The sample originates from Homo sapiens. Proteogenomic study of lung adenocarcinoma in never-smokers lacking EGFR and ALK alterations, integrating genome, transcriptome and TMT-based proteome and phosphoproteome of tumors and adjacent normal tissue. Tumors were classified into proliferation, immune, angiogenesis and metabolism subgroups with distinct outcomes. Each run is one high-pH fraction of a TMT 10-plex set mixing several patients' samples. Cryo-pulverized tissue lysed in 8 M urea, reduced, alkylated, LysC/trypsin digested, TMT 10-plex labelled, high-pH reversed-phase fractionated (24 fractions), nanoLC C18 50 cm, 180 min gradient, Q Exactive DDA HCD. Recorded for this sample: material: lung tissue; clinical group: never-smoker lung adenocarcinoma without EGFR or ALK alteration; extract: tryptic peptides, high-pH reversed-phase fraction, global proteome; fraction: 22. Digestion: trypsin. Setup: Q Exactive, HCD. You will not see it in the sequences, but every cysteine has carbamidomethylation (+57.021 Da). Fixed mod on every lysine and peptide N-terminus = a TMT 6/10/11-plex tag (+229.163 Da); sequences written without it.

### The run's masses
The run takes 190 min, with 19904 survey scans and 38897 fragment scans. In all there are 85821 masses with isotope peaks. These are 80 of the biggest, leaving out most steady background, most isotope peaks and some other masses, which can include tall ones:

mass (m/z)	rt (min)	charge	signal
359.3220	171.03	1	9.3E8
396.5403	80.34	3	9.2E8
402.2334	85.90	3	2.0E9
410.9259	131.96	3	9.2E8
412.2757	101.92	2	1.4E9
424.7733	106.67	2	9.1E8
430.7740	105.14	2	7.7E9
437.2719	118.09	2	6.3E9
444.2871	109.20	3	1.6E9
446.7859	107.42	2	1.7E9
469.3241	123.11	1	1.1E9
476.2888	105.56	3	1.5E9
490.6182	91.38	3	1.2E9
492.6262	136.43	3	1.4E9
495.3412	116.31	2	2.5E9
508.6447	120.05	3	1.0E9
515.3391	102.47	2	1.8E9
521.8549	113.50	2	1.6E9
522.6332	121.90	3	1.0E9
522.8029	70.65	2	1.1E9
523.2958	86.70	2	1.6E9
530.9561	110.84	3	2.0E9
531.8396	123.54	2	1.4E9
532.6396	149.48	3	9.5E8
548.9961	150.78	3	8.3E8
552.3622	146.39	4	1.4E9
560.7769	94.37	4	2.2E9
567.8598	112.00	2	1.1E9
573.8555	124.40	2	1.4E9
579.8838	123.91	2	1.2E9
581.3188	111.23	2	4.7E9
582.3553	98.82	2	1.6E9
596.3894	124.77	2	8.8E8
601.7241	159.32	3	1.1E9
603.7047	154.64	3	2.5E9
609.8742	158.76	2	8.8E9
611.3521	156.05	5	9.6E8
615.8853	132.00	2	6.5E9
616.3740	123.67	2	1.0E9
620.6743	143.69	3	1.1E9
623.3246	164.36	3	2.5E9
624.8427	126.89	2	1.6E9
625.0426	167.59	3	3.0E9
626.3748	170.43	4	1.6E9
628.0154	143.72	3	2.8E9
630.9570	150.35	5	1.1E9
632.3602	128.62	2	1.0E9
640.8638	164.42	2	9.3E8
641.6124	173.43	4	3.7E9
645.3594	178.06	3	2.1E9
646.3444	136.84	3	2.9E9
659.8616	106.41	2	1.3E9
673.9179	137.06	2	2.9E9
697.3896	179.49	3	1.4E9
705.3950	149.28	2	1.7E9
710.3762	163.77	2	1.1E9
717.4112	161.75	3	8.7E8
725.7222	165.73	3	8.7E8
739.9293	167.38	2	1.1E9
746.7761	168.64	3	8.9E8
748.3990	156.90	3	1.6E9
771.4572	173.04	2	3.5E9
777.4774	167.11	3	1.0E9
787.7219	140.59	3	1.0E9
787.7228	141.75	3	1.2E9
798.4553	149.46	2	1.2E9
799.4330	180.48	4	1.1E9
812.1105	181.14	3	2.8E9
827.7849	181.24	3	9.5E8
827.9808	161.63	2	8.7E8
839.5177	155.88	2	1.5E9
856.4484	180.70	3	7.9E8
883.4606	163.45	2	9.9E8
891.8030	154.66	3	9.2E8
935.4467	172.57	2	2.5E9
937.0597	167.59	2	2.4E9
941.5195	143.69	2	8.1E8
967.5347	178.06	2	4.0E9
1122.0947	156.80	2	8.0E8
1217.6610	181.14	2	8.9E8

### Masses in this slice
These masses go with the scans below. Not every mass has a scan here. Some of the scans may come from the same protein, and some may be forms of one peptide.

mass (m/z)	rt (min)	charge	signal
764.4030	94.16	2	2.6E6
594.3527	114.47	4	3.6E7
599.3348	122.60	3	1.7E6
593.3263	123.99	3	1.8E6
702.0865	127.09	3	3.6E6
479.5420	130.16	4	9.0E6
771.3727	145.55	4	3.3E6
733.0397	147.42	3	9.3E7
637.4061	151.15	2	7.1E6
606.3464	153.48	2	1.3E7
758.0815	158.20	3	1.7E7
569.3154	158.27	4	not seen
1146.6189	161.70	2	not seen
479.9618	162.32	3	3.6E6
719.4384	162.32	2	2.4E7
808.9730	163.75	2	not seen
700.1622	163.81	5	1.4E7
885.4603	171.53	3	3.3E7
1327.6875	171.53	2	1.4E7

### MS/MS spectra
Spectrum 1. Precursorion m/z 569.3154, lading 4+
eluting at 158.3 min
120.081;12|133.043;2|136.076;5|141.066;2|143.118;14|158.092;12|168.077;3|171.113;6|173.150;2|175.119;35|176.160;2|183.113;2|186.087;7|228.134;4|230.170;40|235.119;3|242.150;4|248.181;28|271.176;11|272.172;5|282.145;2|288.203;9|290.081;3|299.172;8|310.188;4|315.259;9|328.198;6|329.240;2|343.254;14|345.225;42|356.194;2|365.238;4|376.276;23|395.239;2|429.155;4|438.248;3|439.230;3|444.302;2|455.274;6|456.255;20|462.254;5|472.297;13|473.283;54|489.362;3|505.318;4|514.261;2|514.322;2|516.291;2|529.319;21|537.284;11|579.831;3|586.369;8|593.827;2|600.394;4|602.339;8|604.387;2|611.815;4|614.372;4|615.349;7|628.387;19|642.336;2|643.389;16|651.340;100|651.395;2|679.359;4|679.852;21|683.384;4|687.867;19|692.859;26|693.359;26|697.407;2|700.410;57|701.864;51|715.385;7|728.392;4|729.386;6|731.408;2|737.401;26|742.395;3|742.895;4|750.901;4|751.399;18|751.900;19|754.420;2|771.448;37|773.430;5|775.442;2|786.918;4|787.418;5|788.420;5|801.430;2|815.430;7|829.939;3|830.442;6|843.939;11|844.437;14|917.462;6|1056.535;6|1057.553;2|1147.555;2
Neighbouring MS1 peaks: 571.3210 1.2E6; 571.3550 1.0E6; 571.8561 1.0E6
Candidate peptides:
* LEGVCERLDTVAGGLQGLR with an M+2 precursor, 0.99
From: EMILIN-1 (EMILIN1, Q9Y6C2)
What each peak is: 133.043 (imm(C(cam))), 143.118 (int. VA-28), 158.092 (y1-17), 171.113 (int. VA), 175.119 (y1), 186.087 (int. QG), 228.134 (int. VAG), 230.170 (cleaved tag), 242.150 (int. LQ), 271.176 (y2-17), 288.203 (y2), 290.081 (int. CE), 299.172 (int. GLQ), 315.259 (a1), 328.198 (y3-17), 343.254 (b1), 345.225 (y3), 356.194 (int. GGLQ), 444.302 (a2), 455.274 (y4-18), 456.255 (y4-17), 472.297 (b2), 473.283 (y4), 514.261 (int. ERLD), 529.319 (b3), 537.284 (b7(2+)), 586.369 (y5), 593.827 (b8(2+)), 600.394 (a4), 628.387 (b4), 642.336 (b9-18(2+)), 643.389 (y6), 651.340 (b9(2+)), 683.384 (y7-17), 692.859 (b10-18(2+)), 693.359 (b10-18(2+) isotope), 700.410 (y7), 701.864 (b10(2+)), 742.395 (b11-18(2+)), 742.895 (b11-18(2+) isotope), 751.399 (b11(2+)), 751.900 (b11(2+) isotope), 754.420 (y8-17), 771.448 (y8), 786.918 (b12(2+)), 787.418 (b12(2+) isotope), 788.420 (b5), 815.430 (b13(2+)), 843.939 (b14(2+)), 844.437 (b14(2+) isotope), 917.462 (b6), 1056.535 (b7-17)

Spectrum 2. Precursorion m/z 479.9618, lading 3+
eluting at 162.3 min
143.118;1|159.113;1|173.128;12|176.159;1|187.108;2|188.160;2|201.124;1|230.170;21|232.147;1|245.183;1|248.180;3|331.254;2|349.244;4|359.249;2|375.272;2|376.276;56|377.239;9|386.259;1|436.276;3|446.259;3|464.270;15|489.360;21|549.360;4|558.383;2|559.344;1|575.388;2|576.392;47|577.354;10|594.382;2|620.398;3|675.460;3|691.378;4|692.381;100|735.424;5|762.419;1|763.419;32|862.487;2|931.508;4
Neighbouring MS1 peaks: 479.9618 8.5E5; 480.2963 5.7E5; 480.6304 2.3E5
Candidate peptides:
* FSLDAVSLK, 0.99
From: Cytoplasmic dynein 1 light intermediate chain 1 (DYNC1LI1, Q9Y6G9)
What each peak is: 159.113 (int. VS-28), 173.128 (int. SL-28), 187.108 (int. VS), 201.124 (int. SL), 230.170 (cleaved tag), 245.183 (y2(2+)), 349.244 (a1), 359.249 (y1-17), 376.276 (y1), 377.239 (b1), 436.276 (a2), 446.259 (b2-18), 464.270 (b2), 489.360 (y2), 549.360 (a3), 558.383 (y3-18), 559.344 (b3-18), 576.392 (y3), 577.354 (b3), 675.460 (y4), 692.381 (b4), 735.424 (a5), 763.419 (b5), 862.487 (b6), 931.508 (b7-18)

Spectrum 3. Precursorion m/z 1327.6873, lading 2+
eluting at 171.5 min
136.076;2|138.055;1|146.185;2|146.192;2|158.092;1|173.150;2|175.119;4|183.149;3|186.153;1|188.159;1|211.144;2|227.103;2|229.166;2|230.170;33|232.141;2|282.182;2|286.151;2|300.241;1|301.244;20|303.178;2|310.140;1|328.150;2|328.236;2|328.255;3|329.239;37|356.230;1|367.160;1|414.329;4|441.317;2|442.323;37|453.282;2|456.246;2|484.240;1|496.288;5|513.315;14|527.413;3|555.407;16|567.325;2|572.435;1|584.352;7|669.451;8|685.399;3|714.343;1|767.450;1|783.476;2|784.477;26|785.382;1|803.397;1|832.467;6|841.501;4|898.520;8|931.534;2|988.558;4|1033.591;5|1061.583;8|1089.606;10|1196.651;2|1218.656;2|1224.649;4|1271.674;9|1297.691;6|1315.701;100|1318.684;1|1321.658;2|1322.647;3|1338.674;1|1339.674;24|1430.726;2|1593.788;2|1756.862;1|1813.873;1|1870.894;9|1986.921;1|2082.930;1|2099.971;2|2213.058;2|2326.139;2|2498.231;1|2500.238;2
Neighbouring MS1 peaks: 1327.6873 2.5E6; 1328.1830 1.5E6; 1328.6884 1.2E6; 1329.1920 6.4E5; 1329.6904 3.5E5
Candidate peptides:
* VLLNDGGYYDPETGVFTAPLAGR, 0.99
From: EMILIN-1 (EMILIN1, Q9Y6C2)
What each peak is: 136.076 (imm(Y)), 158.092 (y1-17), 175.119 (y1), 183.149 (int. PL-28), 211.144 (int. PL), 227.103 (int. PE), 230.170 (cleaved tag), 232.141 (y2), 282.182 (int. APL), 286.151 (y3-17), 301.244 (a1), 303.178 (y3), 310.140 (int. PET-18), 328.150 (int. PET), 329.239 (b1), 414.329 (a2), 442.323 (b2), 456.246 (int. LLND), 484.240 (int. PETGV), 496.288 (y5-17), 513.315 (y5), 527.413 (a3), 555.407 (b3), 567.325 (y6-17), 584.352 (y6), 669.451 (b4), 685.399 (y7), 767.450 (b5-17), 784.477 (b5), 832.467 (y8), 841.501 (b6), 898.520 (b7), 931.534 (y9), 988.558 (y10), 1033.591 (a8), 1061.583 (b8), 1089.606 (y11), 1196.651 (a9), 1218.656 (y12), 1224.649 (b9), 1297.691 (y13-18), 1315.701 (y13), 1318.684 (precursor-18(2+)), 1321.658 (b10-18), 1322.647 (b10-17), 1339.674 (b10), 1430.726 (y14), 1593.788 (y15), 1756.862 (y16), 1813.873 (y17), 1870.894 (y18), 2082.930 (y20-17), 2099.971 (y20), 2213.058 (y21), 2326.139 (y22)

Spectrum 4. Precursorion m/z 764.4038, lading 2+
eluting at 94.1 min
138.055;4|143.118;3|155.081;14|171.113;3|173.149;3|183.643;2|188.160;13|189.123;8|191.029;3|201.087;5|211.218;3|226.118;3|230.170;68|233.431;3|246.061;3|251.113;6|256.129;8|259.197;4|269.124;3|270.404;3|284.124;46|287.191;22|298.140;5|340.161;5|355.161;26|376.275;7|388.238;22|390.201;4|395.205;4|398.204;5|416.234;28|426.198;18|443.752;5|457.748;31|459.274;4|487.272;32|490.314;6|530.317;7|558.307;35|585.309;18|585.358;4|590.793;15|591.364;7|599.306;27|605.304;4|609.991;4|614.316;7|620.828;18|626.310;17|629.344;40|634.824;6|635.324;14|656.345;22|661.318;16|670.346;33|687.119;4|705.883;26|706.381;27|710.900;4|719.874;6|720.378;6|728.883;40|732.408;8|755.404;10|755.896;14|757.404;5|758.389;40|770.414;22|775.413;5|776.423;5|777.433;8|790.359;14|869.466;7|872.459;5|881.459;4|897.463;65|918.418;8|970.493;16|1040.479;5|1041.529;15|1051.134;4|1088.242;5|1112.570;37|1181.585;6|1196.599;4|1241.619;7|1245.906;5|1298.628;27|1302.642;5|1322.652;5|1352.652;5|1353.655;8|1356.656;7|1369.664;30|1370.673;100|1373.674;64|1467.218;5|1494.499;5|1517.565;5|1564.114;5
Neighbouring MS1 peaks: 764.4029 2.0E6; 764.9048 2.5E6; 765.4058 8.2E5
Candidate peptides:
* GEAAAERPGEAAVA, 0.99
From: Myristoylated alanine-rich C-kinase substrate (MARCKS, P29966)
What each peak is: 171.113 (y2-18), 189.123 (y2), 230.170 (cleaved tag), 259.197 (a1), 284.124 (int. PGE), 287.191 (b1), 355.161 (int. PGEA), 388.238 (a2), 416.234 (b2), 426.198 (int. PGEAA), 457.748 (b7(2+)), 459.274 (a3), 487.272 (b3), 530.317 (a4), 558.307 (b4), 590.793 (b10-17(2+)), 599.306 (b10(2+)), 614.316 (y7), 626.310 (b11-17(2+)), 629.344 (b5), 634.824 (b11(2+)), 670.346 (b12(2+)), 719.874 (b13(2+)), 720.378 (b13(2+) isotope), 755.404 (precursor-18(2+)), 755.896 (precursor-17(2+)), 758.389 (b6), 770.414 (y8), 897.463 (b7-17), 970.493 (y10), 1041.529 (y11), 1112.570 (y12), 1241.619 (y13), 1322.652 (b12-17)

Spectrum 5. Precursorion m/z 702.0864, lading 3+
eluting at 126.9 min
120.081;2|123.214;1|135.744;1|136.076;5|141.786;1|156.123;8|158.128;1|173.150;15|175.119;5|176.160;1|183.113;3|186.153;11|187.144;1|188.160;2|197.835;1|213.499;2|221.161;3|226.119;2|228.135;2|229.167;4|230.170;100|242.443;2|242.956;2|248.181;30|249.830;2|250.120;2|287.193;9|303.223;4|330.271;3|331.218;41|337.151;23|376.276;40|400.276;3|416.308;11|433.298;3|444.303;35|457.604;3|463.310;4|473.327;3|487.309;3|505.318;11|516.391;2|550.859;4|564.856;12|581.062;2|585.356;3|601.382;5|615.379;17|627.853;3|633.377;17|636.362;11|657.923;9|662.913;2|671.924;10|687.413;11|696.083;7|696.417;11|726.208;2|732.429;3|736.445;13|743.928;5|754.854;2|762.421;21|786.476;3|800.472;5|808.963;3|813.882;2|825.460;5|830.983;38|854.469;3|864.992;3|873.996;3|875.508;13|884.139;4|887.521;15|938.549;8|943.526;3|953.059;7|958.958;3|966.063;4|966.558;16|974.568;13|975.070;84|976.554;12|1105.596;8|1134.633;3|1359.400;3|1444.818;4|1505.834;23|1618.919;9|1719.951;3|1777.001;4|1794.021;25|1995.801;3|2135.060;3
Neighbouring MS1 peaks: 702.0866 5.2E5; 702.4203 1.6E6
Candidate peptides:
* TLPTKETIEQEK, 0.99
From: Thymosin beta-10 (TMSB10, P63313)
What each peak is: 230.170 (cleaved tag), 303.223 (a1), 331.218 (b1), 376.276 (y1), 416.308 (a2), 444.303 (b2), 487.309 (y2-18), 505.318 (y2), 564.856 (b6(2+)), 615.379 (b7(2+)), 633.377 (y3), 662.913 (b8-18(2+)), 671.924 (b8(2+)), 696.083 (precursor-18(3+)), 696.417 (precursor-17(3+)), 736.445 (b9(2+)), 762.421 (y4), 800.472 (b10(2+)), 830.983 (y10(2+)), 864.992 (b11(2+)), 875.508 (y5), 887.521 (y11(2+)), 976.554 (y6), 1105.596 (y7)

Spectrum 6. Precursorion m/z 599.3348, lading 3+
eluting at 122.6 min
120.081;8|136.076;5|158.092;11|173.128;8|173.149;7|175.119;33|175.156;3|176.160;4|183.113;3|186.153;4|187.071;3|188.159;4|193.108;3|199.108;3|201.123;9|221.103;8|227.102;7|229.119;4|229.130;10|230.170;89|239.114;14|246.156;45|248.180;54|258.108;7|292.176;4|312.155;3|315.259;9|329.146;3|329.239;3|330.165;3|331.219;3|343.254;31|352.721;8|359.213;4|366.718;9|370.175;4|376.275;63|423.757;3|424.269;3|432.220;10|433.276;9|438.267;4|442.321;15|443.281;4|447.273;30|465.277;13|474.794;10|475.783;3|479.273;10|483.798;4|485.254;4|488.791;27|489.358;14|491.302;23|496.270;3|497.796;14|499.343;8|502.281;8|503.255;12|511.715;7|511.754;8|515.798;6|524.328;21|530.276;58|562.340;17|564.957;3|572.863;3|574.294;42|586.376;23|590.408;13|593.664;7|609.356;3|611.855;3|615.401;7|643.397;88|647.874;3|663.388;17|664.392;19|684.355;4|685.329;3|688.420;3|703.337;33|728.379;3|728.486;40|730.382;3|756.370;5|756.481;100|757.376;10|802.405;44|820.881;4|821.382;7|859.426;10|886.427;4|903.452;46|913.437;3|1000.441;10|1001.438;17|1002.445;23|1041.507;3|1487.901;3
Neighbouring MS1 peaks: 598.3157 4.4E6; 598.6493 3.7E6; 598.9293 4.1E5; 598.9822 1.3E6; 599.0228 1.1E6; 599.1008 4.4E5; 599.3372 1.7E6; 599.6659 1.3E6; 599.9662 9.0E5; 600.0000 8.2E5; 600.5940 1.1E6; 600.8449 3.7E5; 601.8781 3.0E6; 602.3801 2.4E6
Candidate peptides:
* LVGSGLHTVEAAGEAR, 0.99
From: EMILIN-1 (EMILIN1, Q9Y6C2)
What each peak is: 158.092 (y1-17), 173.128 (int. TV-28), 175.119 (y1), 183.113 (int. TV-18), 187.071 (int. GE), 201.123 (int. TV), 221.103 (int. HT-18), 229.119 (int. VE), 229.130 (y2-17), 230.170 (cleaved tag), 239.114 (int. HT), 246.156 (y2), 258.108 (int. AGE), 312.155 (int. TVE-18), 315.259 (a1), 329.146 (int. EAAG), 330.165 (int. TVE), 343.254 (b1), 432.220 (y4), 438.267 (b7-18(2+)), 442.321 (b2), 447.273 (b7(2+)), 485.254 (y15(3+)), 488.791 (b8-18(2+)), 497.796 (b8(2+)), 499.343 (b3), 503.255 (y5), 511.754 (y10-18(2+)), 574.294 (y6), 586.376 (b4), 593.664 (precursor-17(3+)), 611.855 (b10(2+)), 615.401 (a5), 643.397 (b5), 685.329 (y7-18), 703.337 (y7), 728.486 (a6), 756.481 (b6), 802.405 (y8), 886.427 (y9-17), 903.452 (y9)

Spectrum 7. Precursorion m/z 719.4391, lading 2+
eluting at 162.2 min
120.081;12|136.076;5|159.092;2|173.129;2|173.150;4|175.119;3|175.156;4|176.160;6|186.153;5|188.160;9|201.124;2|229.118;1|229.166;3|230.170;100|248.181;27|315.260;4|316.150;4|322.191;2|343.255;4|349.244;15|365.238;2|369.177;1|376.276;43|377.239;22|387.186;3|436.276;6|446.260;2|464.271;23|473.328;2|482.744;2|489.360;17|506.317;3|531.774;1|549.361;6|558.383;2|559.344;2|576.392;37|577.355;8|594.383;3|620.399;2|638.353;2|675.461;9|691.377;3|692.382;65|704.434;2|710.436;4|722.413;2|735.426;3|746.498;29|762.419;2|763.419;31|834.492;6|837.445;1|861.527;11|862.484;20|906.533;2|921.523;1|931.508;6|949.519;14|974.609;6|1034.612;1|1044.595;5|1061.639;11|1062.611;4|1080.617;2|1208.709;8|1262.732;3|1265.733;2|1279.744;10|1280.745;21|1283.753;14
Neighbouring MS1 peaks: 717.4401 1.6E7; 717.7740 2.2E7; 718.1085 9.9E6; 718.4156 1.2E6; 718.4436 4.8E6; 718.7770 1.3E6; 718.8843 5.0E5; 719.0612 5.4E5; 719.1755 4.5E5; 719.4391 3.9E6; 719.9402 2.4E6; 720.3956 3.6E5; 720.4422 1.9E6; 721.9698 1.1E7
The same neutral mass as scan 2, at another charge and at about the same time. Recurring here: scan 2's b3, b4, b5, b6, y1, y2, y3 and y4.
Candidate peptides:
* FSLDAVSLK, 0.99
From: Cytoplasmic dynein 1 light intermediate chain 1 (DYNC1LI1, Q9Y6G9)
What each peak is: 120.081 (imm(F)), 173.129 (int. SL-28), 201.124 (int. SL), 229.118 (int. LD), 230.170 (cleaved tag), 316.150 (int. SLD), 349.244 (a1), 365.238 (y5-17(2+)), 376.276 (y1), 377.239 (b1), 387.186 (int. SLDA), 436.276 (a2), 446.260 (b2-18), 464.271 (b2), 489.360 (y2), 549.361 (a3), 558.383 (y3-18), 559.344 (b3-18), 576.392 (y3), 577.355 (b3), 675.461 (y4), 692.382 (b4), 710.436 (precursor-18(2+)), 735.426 (a5), 746.498 (y5), 763.419 (b5), 834.492 (a6), 861.527 (y6), 862.484 (b6), 921.523 (a7), 931.508 (b7-18), 949.519 (b7), 974.609 (y7), 1034.612 (a8), 1044.595 (b8-18), 1061.639 (y8), 1062.611 (b8)

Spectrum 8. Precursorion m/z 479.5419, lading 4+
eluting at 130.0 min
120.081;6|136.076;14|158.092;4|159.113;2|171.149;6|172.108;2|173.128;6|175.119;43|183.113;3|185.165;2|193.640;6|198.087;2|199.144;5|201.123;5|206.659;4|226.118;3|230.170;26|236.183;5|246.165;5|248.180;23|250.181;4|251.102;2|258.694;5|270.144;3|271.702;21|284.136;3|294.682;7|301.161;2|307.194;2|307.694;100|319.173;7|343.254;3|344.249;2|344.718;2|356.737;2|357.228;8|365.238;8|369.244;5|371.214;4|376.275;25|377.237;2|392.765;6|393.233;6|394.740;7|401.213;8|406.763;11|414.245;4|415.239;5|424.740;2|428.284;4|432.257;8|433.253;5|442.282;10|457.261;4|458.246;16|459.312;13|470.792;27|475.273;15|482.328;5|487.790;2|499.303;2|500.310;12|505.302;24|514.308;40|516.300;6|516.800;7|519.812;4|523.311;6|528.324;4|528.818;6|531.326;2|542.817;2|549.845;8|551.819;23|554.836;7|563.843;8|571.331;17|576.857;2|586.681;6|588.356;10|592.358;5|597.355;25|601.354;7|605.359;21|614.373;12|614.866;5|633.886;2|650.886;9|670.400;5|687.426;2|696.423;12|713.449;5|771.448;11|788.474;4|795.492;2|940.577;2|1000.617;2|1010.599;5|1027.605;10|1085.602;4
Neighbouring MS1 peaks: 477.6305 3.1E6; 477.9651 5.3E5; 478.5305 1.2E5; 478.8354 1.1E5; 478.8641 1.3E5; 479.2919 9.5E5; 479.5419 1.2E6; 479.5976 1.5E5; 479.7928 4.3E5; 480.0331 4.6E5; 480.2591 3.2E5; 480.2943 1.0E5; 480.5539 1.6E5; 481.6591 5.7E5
Candidate peptides:
* RLDVVAGSVTVLSGRR with an M+1 precursor, 0.99
From: EMILIN-1 (EMILIN1, Q9Y6C2)
What each peak is: 158.092 (y1-17), 171.149 (int. VV-28), 173.128 (int. VT-28), 175.119 (y1), 183.113 (int. VT-18), 193.640 (b1(2+)), 199.144 (int. VV), 201.123 (int. VT), 230.170 (cleaved tag), 250.181 (b2(2+)), 294.682 (y5(2+)), 301.161 (int. SGR), 307.694 (b3(2+)), 357.228 (b4(2+)), 371.214 (y3-17), 394.740 (y7(2+)), 406.763 (b5(2+)), 414.245 (int. LSGR), 442.282 (b6(2+)), 457.261 (y4-18), 458.246 (y4-17), 470.792 (b7(2+)), 475.273 (y4), 482.328 (b2-17), 487.790 (y9(2+)), 505.302 (b8-18(2+)), 514.308 (b8(2+)), 516.300 (y10(2+)), 516.800 (y10(2+) isotope), 542.817 (y11-18(2+)), 551.819 (y11(2+)), 554.836 (b9-18(2+)), 563.843 (b9(2+)), 571.331 (y5-17), 588.356 (y5), 597.355 (b3-17), 601.354 (y12(2+)), 605.359 (b10-18(2+)), 650.886 (y13(2+)), 670.400 (y6-17), 687.426 (y6), 696.423 (b4-17), 713.449 (b4), 771.448 (y7-17), 788.474 (y7), 795.492 (b5-17), 940.577 (b7), 1027.605 (b8), 1085.602 (y11-17)

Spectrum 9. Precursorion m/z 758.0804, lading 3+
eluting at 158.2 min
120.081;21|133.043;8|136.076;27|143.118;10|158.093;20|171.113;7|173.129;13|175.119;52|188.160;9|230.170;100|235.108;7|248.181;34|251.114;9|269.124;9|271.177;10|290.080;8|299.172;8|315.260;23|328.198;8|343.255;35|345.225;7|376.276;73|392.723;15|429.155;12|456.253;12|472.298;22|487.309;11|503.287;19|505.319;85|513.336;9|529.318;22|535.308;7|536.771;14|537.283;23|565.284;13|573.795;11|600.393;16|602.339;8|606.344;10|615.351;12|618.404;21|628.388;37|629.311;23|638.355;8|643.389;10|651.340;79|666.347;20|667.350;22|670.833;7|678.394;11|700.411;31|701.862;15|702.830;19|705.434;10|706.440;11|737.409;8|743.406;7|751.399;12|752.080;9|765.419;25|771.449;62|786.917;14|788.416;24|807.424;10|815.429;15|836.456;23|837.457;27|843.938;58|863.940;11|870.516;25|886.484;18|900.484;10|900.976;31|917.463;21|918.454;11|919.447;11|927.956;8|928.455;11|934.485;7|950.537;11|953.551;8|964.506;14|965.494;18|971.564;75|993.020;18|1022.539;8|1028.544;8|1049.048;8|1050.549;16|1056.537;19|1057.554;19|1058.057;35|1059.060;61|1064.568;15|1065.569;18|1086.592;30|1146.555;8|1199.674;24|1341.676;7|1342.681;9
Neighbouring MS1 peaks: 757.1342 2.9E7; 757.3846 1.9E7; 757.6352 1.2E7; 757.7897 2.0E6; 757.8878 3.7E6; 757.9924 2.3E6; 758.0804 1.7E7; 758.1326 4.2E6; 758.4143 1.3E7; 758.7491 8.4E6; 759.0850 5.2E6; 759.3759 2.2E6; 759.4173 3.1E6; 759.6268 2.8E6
Candidate peptides:
* LEGVCERLDTVAGGLQGLR, 0.99
From: EMILIN-1 (EMILIN1, Q9Y6C2)
What each peak is: 133.043 (imm(C(cam))), 143.118 (int. VA-28), 158.093 (y1-17), 171.113 (int. VA), 175.119 (y1), 230.170 (cleaved tag), 271.177 (y2-17), 290.080 (int. CE), 299.172 (int. GLQ), 315.260 (a1), 328.198 (y3-17), 343.255 (b1), 345.225 (y3), 456.253 (y4-17), 472.298 (b2), 529.318 (b3), 537.283 (b7(2+)), 600.393 (a4), 628.388 (b4), 643.389 (y6), 651.340 (b9(2+)), 678.394 (y13(2+)), 700.411 (y7), 701.862 (b10(2+)), 751.399 (b11(2+)), 752.080 (precursor-18(3+)), 771.449 (y8), 786.917 (b12(2+)), 788.416 (b5), 815.429 (b13(2+)), 843.938 (b14(2+)), 870.516 (y9), 900.484 (b15(2+)), 900.976 (y17(2+)), 917.463 (b6), 953.551 (y10-18), 964.506 (b16(2+)), 965.494 (y18(2+)), 971.564 (y10), 993.020 (b17(2+)), 1056.537 (b7-17), 1086.592 (y11), 1199.674 (y12)
Probably mixed in: LCYVALDFEQEM(ox)ATAASSSSLEK, charge 4, m/z 756.88; its peaks: 376.276 (y1), 503.287 (b2), 505.319 (y2), 618.404 (y3), 666.347 (b3), 705.434 (y4), 765.419 (b4), 836.456 (b5), 1064.568 (b7)

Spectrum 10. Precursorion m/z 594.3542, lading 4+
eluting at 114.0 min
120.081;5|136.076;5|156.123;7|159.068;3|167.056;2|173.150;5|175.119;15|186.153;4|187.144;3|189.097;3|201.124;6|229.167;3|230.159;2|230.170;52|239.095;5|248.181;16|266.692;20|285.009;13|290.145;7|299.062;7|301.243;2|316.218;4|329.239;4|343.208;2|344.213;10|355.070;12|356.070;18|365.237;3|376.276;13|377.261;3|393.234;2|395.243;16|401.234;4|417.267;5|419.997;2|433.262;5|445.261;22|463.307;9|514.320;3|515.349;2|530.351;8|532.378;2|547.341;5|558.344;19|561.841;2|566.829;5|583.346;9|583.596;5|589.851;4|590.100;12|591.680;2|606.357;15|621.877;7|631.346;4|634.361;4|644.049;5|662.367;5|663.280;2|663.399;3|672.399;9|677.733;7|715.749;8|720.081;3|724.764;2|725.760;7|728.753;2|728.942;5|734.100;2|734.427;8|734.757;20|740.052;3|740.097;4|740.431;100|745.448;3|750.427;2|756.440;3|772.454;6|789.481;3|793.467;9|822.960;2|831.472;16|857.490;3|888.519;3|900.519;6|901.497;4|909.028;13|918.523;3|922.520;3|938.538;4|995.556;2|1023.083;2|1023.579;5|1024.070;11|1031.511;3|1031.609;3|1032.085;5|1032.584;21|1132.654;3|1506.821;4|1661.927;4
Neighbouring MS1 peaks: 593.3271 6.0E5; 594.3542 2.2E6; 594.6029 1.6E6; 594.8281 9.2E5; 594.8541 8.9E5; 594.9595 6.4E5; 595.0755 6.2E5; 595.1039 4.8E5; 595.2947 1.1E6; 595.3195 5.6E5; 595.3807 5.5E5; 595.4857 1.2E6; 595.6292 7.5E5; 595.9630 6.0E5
Candidate peptides:
* NTLPTKETIEQEKR, 0.99
From: Thymosin beta-10 (TMSB10, P63313)
What each peak is: 175.119 (y1), 230.170 (cleaved tag), 266.692 (y2(2+)), 316.218 (a1), 344.213 (b1), 395.243 (y4(2+)), 417.267 (a2), 445.261 (b2), 515.349 (y2-17), 530.351 (a3), 532.378 (y2), 558.344 (b3), 566.829 (y7(2+)), 589.851 (precursor-18(4+)), 590.100 (precursor-17(4+)), 606.357 (y11(3+)), 621.877 (b7(2+)), 631.346 (y8(2+)), 644.049 (y12(3+)), 663.399 (b8-18(2+)), 672.399 (b8(2+)), 677.733 (y13(3+)), 728.942 (b9(2+)), 734.100 (b13(3+)), 756.440 (b5), 772.454 (y4-17), 789.481 (y4), 793.467 (b10(2+)), 857.490 (b11(2+)), 900.519 (y5-18), 901.497 (y5-17), 909.028 (y11(2+)), 918.523 (y5), 1031.609 (y6), 1132.654 (y7)

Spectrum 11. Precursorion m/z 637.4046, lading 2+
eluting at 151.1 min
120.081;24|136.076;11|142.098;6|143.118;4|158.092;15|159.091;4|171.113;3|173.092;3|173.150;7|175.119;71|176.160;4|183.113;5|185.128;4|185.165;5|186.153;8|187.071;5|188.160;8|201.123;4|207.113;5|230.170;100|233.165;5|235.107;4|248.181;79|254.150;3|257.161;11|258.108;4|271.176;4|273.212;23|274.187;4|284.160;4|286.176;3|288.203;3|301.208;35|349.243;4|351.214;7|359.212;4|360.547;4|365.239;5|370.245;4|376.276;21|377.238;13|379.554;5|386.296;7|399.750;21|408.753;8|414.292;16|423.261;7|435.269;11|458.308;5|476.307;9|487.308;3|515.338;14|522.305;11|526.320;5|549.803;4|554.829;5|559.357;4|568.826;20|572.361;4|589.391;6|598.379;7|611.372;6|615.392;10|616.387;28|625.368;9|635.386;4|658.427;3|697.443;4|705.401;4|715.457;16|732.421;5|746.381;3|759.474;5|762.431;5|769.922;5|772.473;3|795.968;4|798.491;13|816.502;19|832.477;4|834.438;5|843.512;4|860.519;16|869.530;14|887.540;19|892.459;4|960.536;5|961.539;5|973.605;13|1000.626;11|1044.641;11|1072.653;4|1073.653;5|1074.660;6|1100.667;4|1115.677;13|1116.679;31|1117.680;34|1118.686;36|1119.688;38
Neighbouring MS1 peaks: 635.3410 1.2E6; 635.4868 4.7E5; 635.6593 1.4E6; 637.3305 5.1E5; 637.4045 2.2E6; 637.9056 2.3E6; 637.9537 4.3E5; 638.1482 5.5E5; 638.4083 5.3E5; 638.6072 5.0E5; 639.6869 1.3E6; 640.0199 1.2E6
Candidate peptides:
* ALTTVTALVR, 0.99
From: Sphingomyelin phosphodiesterase (SMPD1, P17405)
What each peak is: 158.092 (y1-17), 175.119 (y1), 230.170 (cleaved tag), 257.161 (y2-17), 271.176 (y5-18(2+)), 273.212 (a1), 274.187 (y2), 286.176 (int. TAL), 301.208 (b1), 370.245 (y3-17), 386.296 (a2), 414.292 (b2), 458.308 (y4), 487.308 (y9(2+)), 515.338 (b3), 559.357 (y5), 598.379 (b4-18), 616.387 (b4), 658.427 (y6), 697.443 (b5-18), 715.457 (b5), 759.474 (y7), 798.491 (b6-18), 816.502 (b6), 860.519 (y8), 869.530 (b7-18), 887.540 (b7), 973.605 (y9), 1000.626 (b8)

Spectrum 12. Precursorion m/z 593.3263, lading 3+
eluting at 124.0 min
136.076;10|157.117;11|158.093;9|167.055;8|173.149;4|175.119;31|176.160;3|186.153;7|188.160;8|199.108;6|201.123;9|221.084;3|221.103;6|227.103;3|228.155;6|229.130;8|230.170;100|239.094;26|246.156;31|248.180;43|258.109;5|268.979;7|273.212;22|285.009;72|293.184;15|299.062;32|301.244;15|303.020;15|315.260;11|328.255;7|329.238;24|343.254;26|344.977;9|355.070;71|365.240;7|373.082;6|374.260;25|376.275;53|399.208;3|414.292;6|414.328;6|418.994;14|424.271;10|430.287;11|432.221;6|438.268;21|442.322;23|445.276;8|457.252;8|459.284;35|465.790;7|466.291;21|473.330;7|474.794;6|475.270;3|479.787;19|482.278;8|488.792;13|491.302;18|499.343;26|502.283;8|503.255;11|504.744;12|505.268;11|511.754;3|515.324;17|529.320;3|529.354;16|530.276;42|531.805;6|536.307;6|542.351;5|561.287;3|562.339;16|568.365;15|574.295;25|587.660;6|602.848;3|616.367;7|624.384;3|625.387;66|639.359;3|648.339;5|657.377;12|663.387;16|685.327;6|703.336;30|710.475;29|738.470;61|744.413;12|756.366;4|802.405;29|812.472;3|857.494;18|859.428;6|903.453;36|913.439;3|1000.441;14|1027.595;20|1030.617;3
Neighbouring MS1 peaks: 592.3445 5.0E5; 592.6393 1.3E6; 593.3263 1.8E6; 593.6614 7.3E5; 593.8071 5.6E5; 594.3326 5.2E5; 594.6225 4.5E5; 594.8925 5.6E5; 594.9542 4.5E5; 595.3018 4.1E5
Relative to scan 6, this peptide measures about 18.03 Da lighter. Shared peaks include scan 6's y1, y2, y4, y5, y6, y7, y8 and y9. Shifted by that mass, divided by the ion's charge: that scan's b5 to 625.387, b6 to 738.470, b7(2+) to 438.268, b8(2+) to 488.792, b10(2+) to 602.848.
Candidate peptides:
* LVGS(-h2o)GLHTVEAAGEAR, 0.90
From: EMILIN-1 (EMILIN1, Q9Y6C2)
What each peak is: 158.093 (y1-17), 175.119 (y1), 229.130 (y2-17), 230.170 (cleaved tag), 246.156 (y2), 258.109 (int. AGE), 315.260 (a1), 343.254 (b1), 414.328 (a2), 432.221 (y4), 438.268 (b7(2+)), 442.322 (b2), 479.787 (b8-18(2+)), 488.792 (b8(2+)), 499.343 (b3), 503.255 (y5), 511.754 (y10-18(2+)), 529.320 (b9-18(2+)), 568.365 (b4), 574.295 (y6), 587.660 (precursor-17(3+)), 602.848 (b10(2+)), 625.387 (b5), 685.327 (y7-18), 703.336 (y7), 710.475 (a6), 738.470 (b6), 802.405 (y8), 903.453 (y9)

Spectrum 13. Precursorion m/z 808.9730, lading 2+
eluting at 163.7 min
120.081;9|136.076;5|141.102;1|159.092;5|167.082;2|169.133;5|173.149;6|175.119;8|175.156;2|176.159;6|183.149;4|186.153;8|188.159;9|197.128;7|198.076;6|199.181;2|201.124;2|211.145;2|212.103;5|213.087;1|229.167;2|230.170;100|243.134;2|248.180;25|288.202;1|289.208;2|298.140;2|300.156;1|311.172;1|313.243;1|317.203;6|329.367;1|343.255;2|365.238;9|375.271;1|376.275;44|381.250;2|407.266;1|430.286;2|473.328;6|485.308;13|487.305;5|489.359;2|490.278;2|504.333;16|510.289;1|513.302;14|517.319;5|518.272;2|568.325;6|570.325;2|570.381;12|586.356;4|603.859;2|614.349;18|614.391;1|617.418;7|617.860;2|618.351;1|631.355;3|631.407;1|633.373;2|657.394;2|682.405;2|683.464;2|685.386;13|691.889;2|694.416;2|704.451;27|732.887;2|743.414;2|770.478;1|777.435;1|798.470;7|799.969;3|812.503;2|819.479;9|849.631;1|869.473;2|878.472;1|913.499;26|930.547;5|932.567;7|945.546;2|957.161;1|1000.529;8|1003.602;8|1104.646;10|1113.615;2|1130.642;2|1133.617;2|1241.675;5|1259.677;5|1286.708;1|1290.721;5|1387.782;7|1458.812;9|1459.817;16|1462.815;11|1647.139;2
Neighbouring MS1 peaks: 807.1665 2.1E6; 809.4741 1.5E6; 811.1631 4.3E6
Candidate peptides:
* PWTALDSLQK, 0.99
From: Cytoplasmic dynein 1 light intermediate chain 1 (DYNC1LI1, Q9Y6G9)
What each peak is: 159.092 (imm(W)), 230.170 (cleaved tag), 300.156 (int. ALD), 376.275 (y1), 485.308 (a2), 487.305 (y2-17), 504.333 (y2), 513.302 (b2), 586.356 (a3), 614.349 (b3), 617.418 (y3), 657.394 (a4), 685.386 (b4), 704.451 (y4), 770.478 (a5), 798.470 (b5), 799.969 (precursor-18(2+)), 819.479 (y5), 913.499 (b6), 932.567 (y6), 1000.529 (b7), 1003.602 (y7), 1104.646 (y8), 1113.615 (b8), 1241.675 (b9), 1290.721 (y9)

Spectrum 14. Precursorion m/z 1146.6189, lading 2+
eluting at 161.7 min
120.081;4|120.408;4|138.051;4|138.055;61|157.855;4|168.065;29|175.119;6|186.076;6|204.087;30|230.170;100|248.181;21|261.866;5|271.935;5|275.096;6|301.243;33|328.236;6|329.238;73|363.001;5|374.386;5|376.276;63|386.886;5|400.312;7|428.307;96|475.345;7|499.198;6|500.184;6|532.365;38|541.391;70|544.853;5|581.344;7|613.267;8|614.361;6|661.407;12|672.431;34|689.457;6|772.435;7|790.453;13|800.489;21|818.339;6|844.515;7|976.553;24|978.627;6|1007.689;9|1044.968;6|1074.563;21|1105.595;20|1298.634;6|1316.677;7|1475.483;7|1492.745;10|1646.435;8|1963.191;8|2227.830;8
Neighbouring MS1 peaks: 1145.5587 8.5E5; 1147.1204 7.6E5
Candidate peptides:
* VVLMQCNIESVEEGVK, 0.99
From: Nuclear receptor-binding protein (NRBP1, Q9UHY1)
What each peak is: 230.170 (cleaved tag), 301.243 (a1), 329.238 (b1), 376.276 (y1), 400.312 (a2), 428.307 (b2), 475.345 (y2), 532.365 (y3), 541.391 (b3), 661.407 (y4), 672.431 (b4), 772.435 (y5-18), 790.453 (y5), 800.489 (b5), 976.553 (y7), 1074.563 (b7), 1105.595 (y8), 1316.677 (b9), 1492.745 (y11)

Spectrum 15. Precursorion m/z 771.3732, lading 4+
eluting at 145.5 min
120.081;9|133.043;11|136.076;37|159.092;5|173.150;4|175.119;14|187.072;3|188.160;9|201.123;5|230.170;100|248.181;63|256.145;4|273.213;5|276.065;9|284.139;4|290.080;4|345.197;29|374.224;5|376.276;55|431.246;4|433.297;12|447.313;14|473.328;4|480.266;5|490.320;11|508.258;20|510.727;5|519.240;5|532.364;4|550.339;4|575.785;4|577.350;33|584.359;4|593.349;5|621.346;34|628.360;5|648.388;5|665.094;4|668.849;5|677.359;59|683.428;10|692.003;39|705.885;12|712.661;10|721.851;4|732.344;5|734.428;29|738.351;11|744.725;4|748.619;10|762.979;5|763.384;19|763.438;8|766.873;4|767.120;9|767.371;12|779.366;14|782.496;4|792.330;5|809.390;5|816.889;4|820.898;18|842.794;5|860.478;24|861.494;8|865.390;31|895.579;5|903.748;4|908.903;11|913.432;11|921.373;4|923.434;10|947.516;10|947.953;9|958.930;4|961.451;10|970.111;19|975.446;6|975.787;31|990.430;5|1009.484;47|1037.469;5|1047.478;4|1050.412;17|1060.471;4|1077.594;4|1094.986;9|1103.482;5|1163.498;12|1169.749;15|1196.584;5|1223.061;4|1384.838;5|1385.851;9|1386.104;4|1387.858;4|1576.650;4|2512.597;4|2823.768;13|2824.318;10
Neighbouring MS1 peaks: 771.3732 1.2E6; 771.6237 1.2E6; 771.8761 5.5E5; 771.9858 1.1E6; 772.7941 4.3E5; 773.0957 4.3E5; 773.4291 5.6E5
Candidate peptides:
* DYLLCDYNRDGDSYRSPWSNK, 0.99
From: F-actin-capping protein subunit beta (CAPZB, P47756)
What each peak is: 133.043 (imm(C(cam))), 136.076 (imm(Y)), 159.092 (imm(W)), 230.170 (cleaved tag), 256.145 (int. PW-28), 276.065 (int. CD), 284.139 (int. PW), 345.197 (b1), 376.276 (y1), 480.266 (a2), 490.320 (y2), 508.258 (b2), 577.350 (y3), 593.349 (a3), 621.346 (b3), 668.849 (y9-17(2+)), 677.359 (y9(2+)), 692.003 (y15(3+)), 712.661 (b15(3+)), 721.851 (b9(2+)), 734.428 (b4), 763.384 (y11(2+)), 763.438 (y4), 766.873 (precursor-18(4+)), 767.120 (precursor-17(4+)), 767.371 (precursor-17(4+) isotope), 779.366 (b10(2+)), 820.898 (y12(2+)), 860.478 (y5), 865.390 (b12(2+)), 908.903 (b13(2+)), 913.432 (y20(3+)), 947.516 (y6), 990.430 (b14(2+)), 1009.484 (b6), 1103.482 (b16-17(2+)), 1223.061 (y18-17(2+))
Probably mixed in: YSEEANNLIEECEQAER, charge 3, m/z 771.69; its peaks: 175.119 (y1), 738.351 (b4), 792.330 (y6), 809.390 (b5), 921.373 (y7), 923.434 (b6), 1037.469 (b7), 1050.412 (y8), 1163.498 (y9)

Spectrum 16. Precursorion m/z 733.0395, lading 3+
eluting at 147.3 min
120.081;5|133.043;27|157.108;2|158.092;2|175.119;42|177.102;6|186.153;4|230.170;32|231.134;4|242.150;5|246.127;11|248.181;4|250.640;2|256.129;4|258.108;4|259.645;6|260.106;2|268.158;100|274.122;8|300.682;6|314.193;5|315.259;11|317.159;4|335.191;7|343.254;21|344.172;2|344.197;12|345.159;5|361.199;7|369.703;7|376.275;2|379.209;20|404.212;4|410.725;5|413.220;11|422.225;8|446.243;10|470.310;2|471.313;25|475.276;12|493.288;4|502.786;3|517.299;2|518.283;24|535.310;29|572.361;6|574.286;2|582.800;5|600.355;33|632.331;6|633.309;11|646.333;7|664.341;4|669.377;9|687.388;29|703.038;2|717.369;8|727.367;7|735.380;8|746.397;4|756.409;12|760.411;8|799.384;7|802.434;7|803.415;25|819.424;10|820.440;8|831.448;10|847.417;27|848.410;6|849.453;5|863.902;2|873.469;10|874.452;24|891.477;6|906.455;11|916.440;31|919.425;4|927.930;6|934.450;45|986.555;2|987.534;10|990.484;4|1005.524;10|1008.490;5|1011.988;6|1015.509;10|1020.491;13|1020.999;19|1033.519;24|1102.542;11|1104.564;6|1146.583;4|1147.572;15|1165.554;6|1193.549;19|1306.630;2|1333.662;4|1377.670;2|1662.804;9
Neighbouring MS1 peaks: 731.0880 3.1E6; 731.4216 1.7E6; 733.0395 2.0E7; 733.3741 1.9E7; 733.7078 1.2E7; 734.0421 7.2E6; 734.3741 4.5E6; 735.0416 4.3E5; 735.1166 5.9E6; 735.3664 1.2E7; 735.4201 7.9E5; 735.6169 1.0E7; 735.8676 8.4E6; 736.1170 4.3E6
Candidate peptides:
* LQESCSVCLAGLDGFRR, 0.99
From: EMILIN-1 (EMILIN1, Q9Y6C2)
What each peak is: 120.081 (imm(F)), 133.043 (imm(C(cam))), 157.108 (y1-18), 158.092 (y1-17), 175.119 (y1), 230.170 (cleaved tag), 231.134 (y3-17(2+)), 242.150 (int. LAG), 246.127 (int. CL-28), 258.108 (int. QE), 259.645 (y4-17(2+)), 260.106 (int. VC), 268.158 (y4(2+)), 274.122 (int. CL), 314.193 (y2-17), 315.259 (a1), 317.159 (y5-17(2+)), 343.254 (b1), 345.159 (int. CLA), 361.199 (int. GFR), 410.725 (y7(2+)), 446.243 (y8(2+)), 471.313 (b2), 502.786 (y9(2+)), 517.299 (y4-18), 518.283 (y4-17), 535.310 (y4), 572.361 (a3), 574.286 (y10-17(2+)), 582.800 (y10(2+)), 600.355 (b3), 632.331 (y11(2+)), 633.309 (y5-17), 669.377 (b4-18), 687.388 (b4), 727.367 (precursor-17(3+)), 746.397 (y6-17), 799.384 (y14(2+)), 802.434 (y7-18), 803.415 (y7-17), 819.424 (a5), 820.440 (y7), 847.417 (b5), 863.902 (y15(2+)), 873.469 (y8-18), 874.452 (y8-17), 891.477 (y8), 906.455 (a6), 916.440 (b6-18), 919.425 (y16-17(2+)), 927.930 (y16(2+)), 934.450 (b6), 986.555 (y9-18), 987.534 (y9-17), 1005.524 (a7), 1015.509 (b7-18), 1033.519 (b7), 1146.583 (y10-18), 1147.572 (y10-17), 1165.554 (a8), 1193.549 (b8), 1306.630 (b9), 1333.662 (y12-17), 1377.670 (b10), 1662.804 (b13)

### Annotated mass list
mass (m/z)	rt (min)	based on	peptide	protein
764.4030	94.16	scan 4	GEAAAERPGEAAVA	MARCKS
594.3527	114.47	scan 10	NTLPTKETIEQEKR	TMSB10
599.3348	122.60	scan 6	LVGSGLHTVEAAGEAR	EMILIN1
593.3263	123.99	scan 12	LVGS(-h2o)GLHTVEAAGEAR	EMILIN1
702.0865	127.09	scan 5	TLPTKETIEQEK	TMSB10
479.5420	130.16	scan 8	RLDVVAGSVTVLSGRR with an M+1 precursor	EMILIN1
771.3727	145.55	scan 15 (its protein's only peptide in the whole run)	DYLLCDYNRDGDSYRSPWSNK	CAPZB (rests on one peptide)
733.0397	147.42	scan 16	LQESCSVCLAGLDGFRR	EMILIN1
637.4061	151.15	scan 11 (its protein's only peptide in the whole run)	ALTTVTALVR	SMPD1 (rests on one peptide)
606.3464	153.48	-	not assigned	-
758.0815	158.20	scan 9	LEGVCERLDTVAGGLQGLR	EMILIN1
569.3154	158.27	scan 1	LEGVCERLDTVAGGLQGLR with an M+2 precursor	EMILIN1
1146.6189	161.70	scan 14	VVLMQCNIESVEEGVK	NRBP1
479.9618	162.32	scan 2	FSLDAVSLK	DYNC1LI1
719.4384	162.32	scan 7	FSLDAVSLK	DYNC1LI1
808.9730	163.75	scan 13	PWTALDSLQK	DYNC1LI1
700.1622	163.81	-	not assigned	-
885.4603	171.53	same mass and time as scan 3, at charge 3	VLLNDGGYYDPETGVFTAPLAGR	EMILIN1
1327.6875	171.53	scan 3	VLLNDGGYYDPETGVFTAPLAGR	EMILIN1

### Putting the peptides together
- Scans 1, 3, 6, 8, 9, 12 and 16: 5 peptides of EMILIN-1 (EMILIN1, Q9Y6C2). These scans cover residues 298-314, 368-383, 513-528, 730-748 and 892-914 of its 1016 residues.
- Scans 2, 7 and 13: 2 peptides of Cytoplasmic dynein 1 light intermediate chain 1 (DYNC1LI1, Q9Y6G9). These scans cover residues 134-142 and 155-164 of its 523 residues.
- Scans 5 and 10: 2 peptides of Thymosin beta-10 (TMSB10, P63313). These scans cover residues 27-40 of its 44 residues.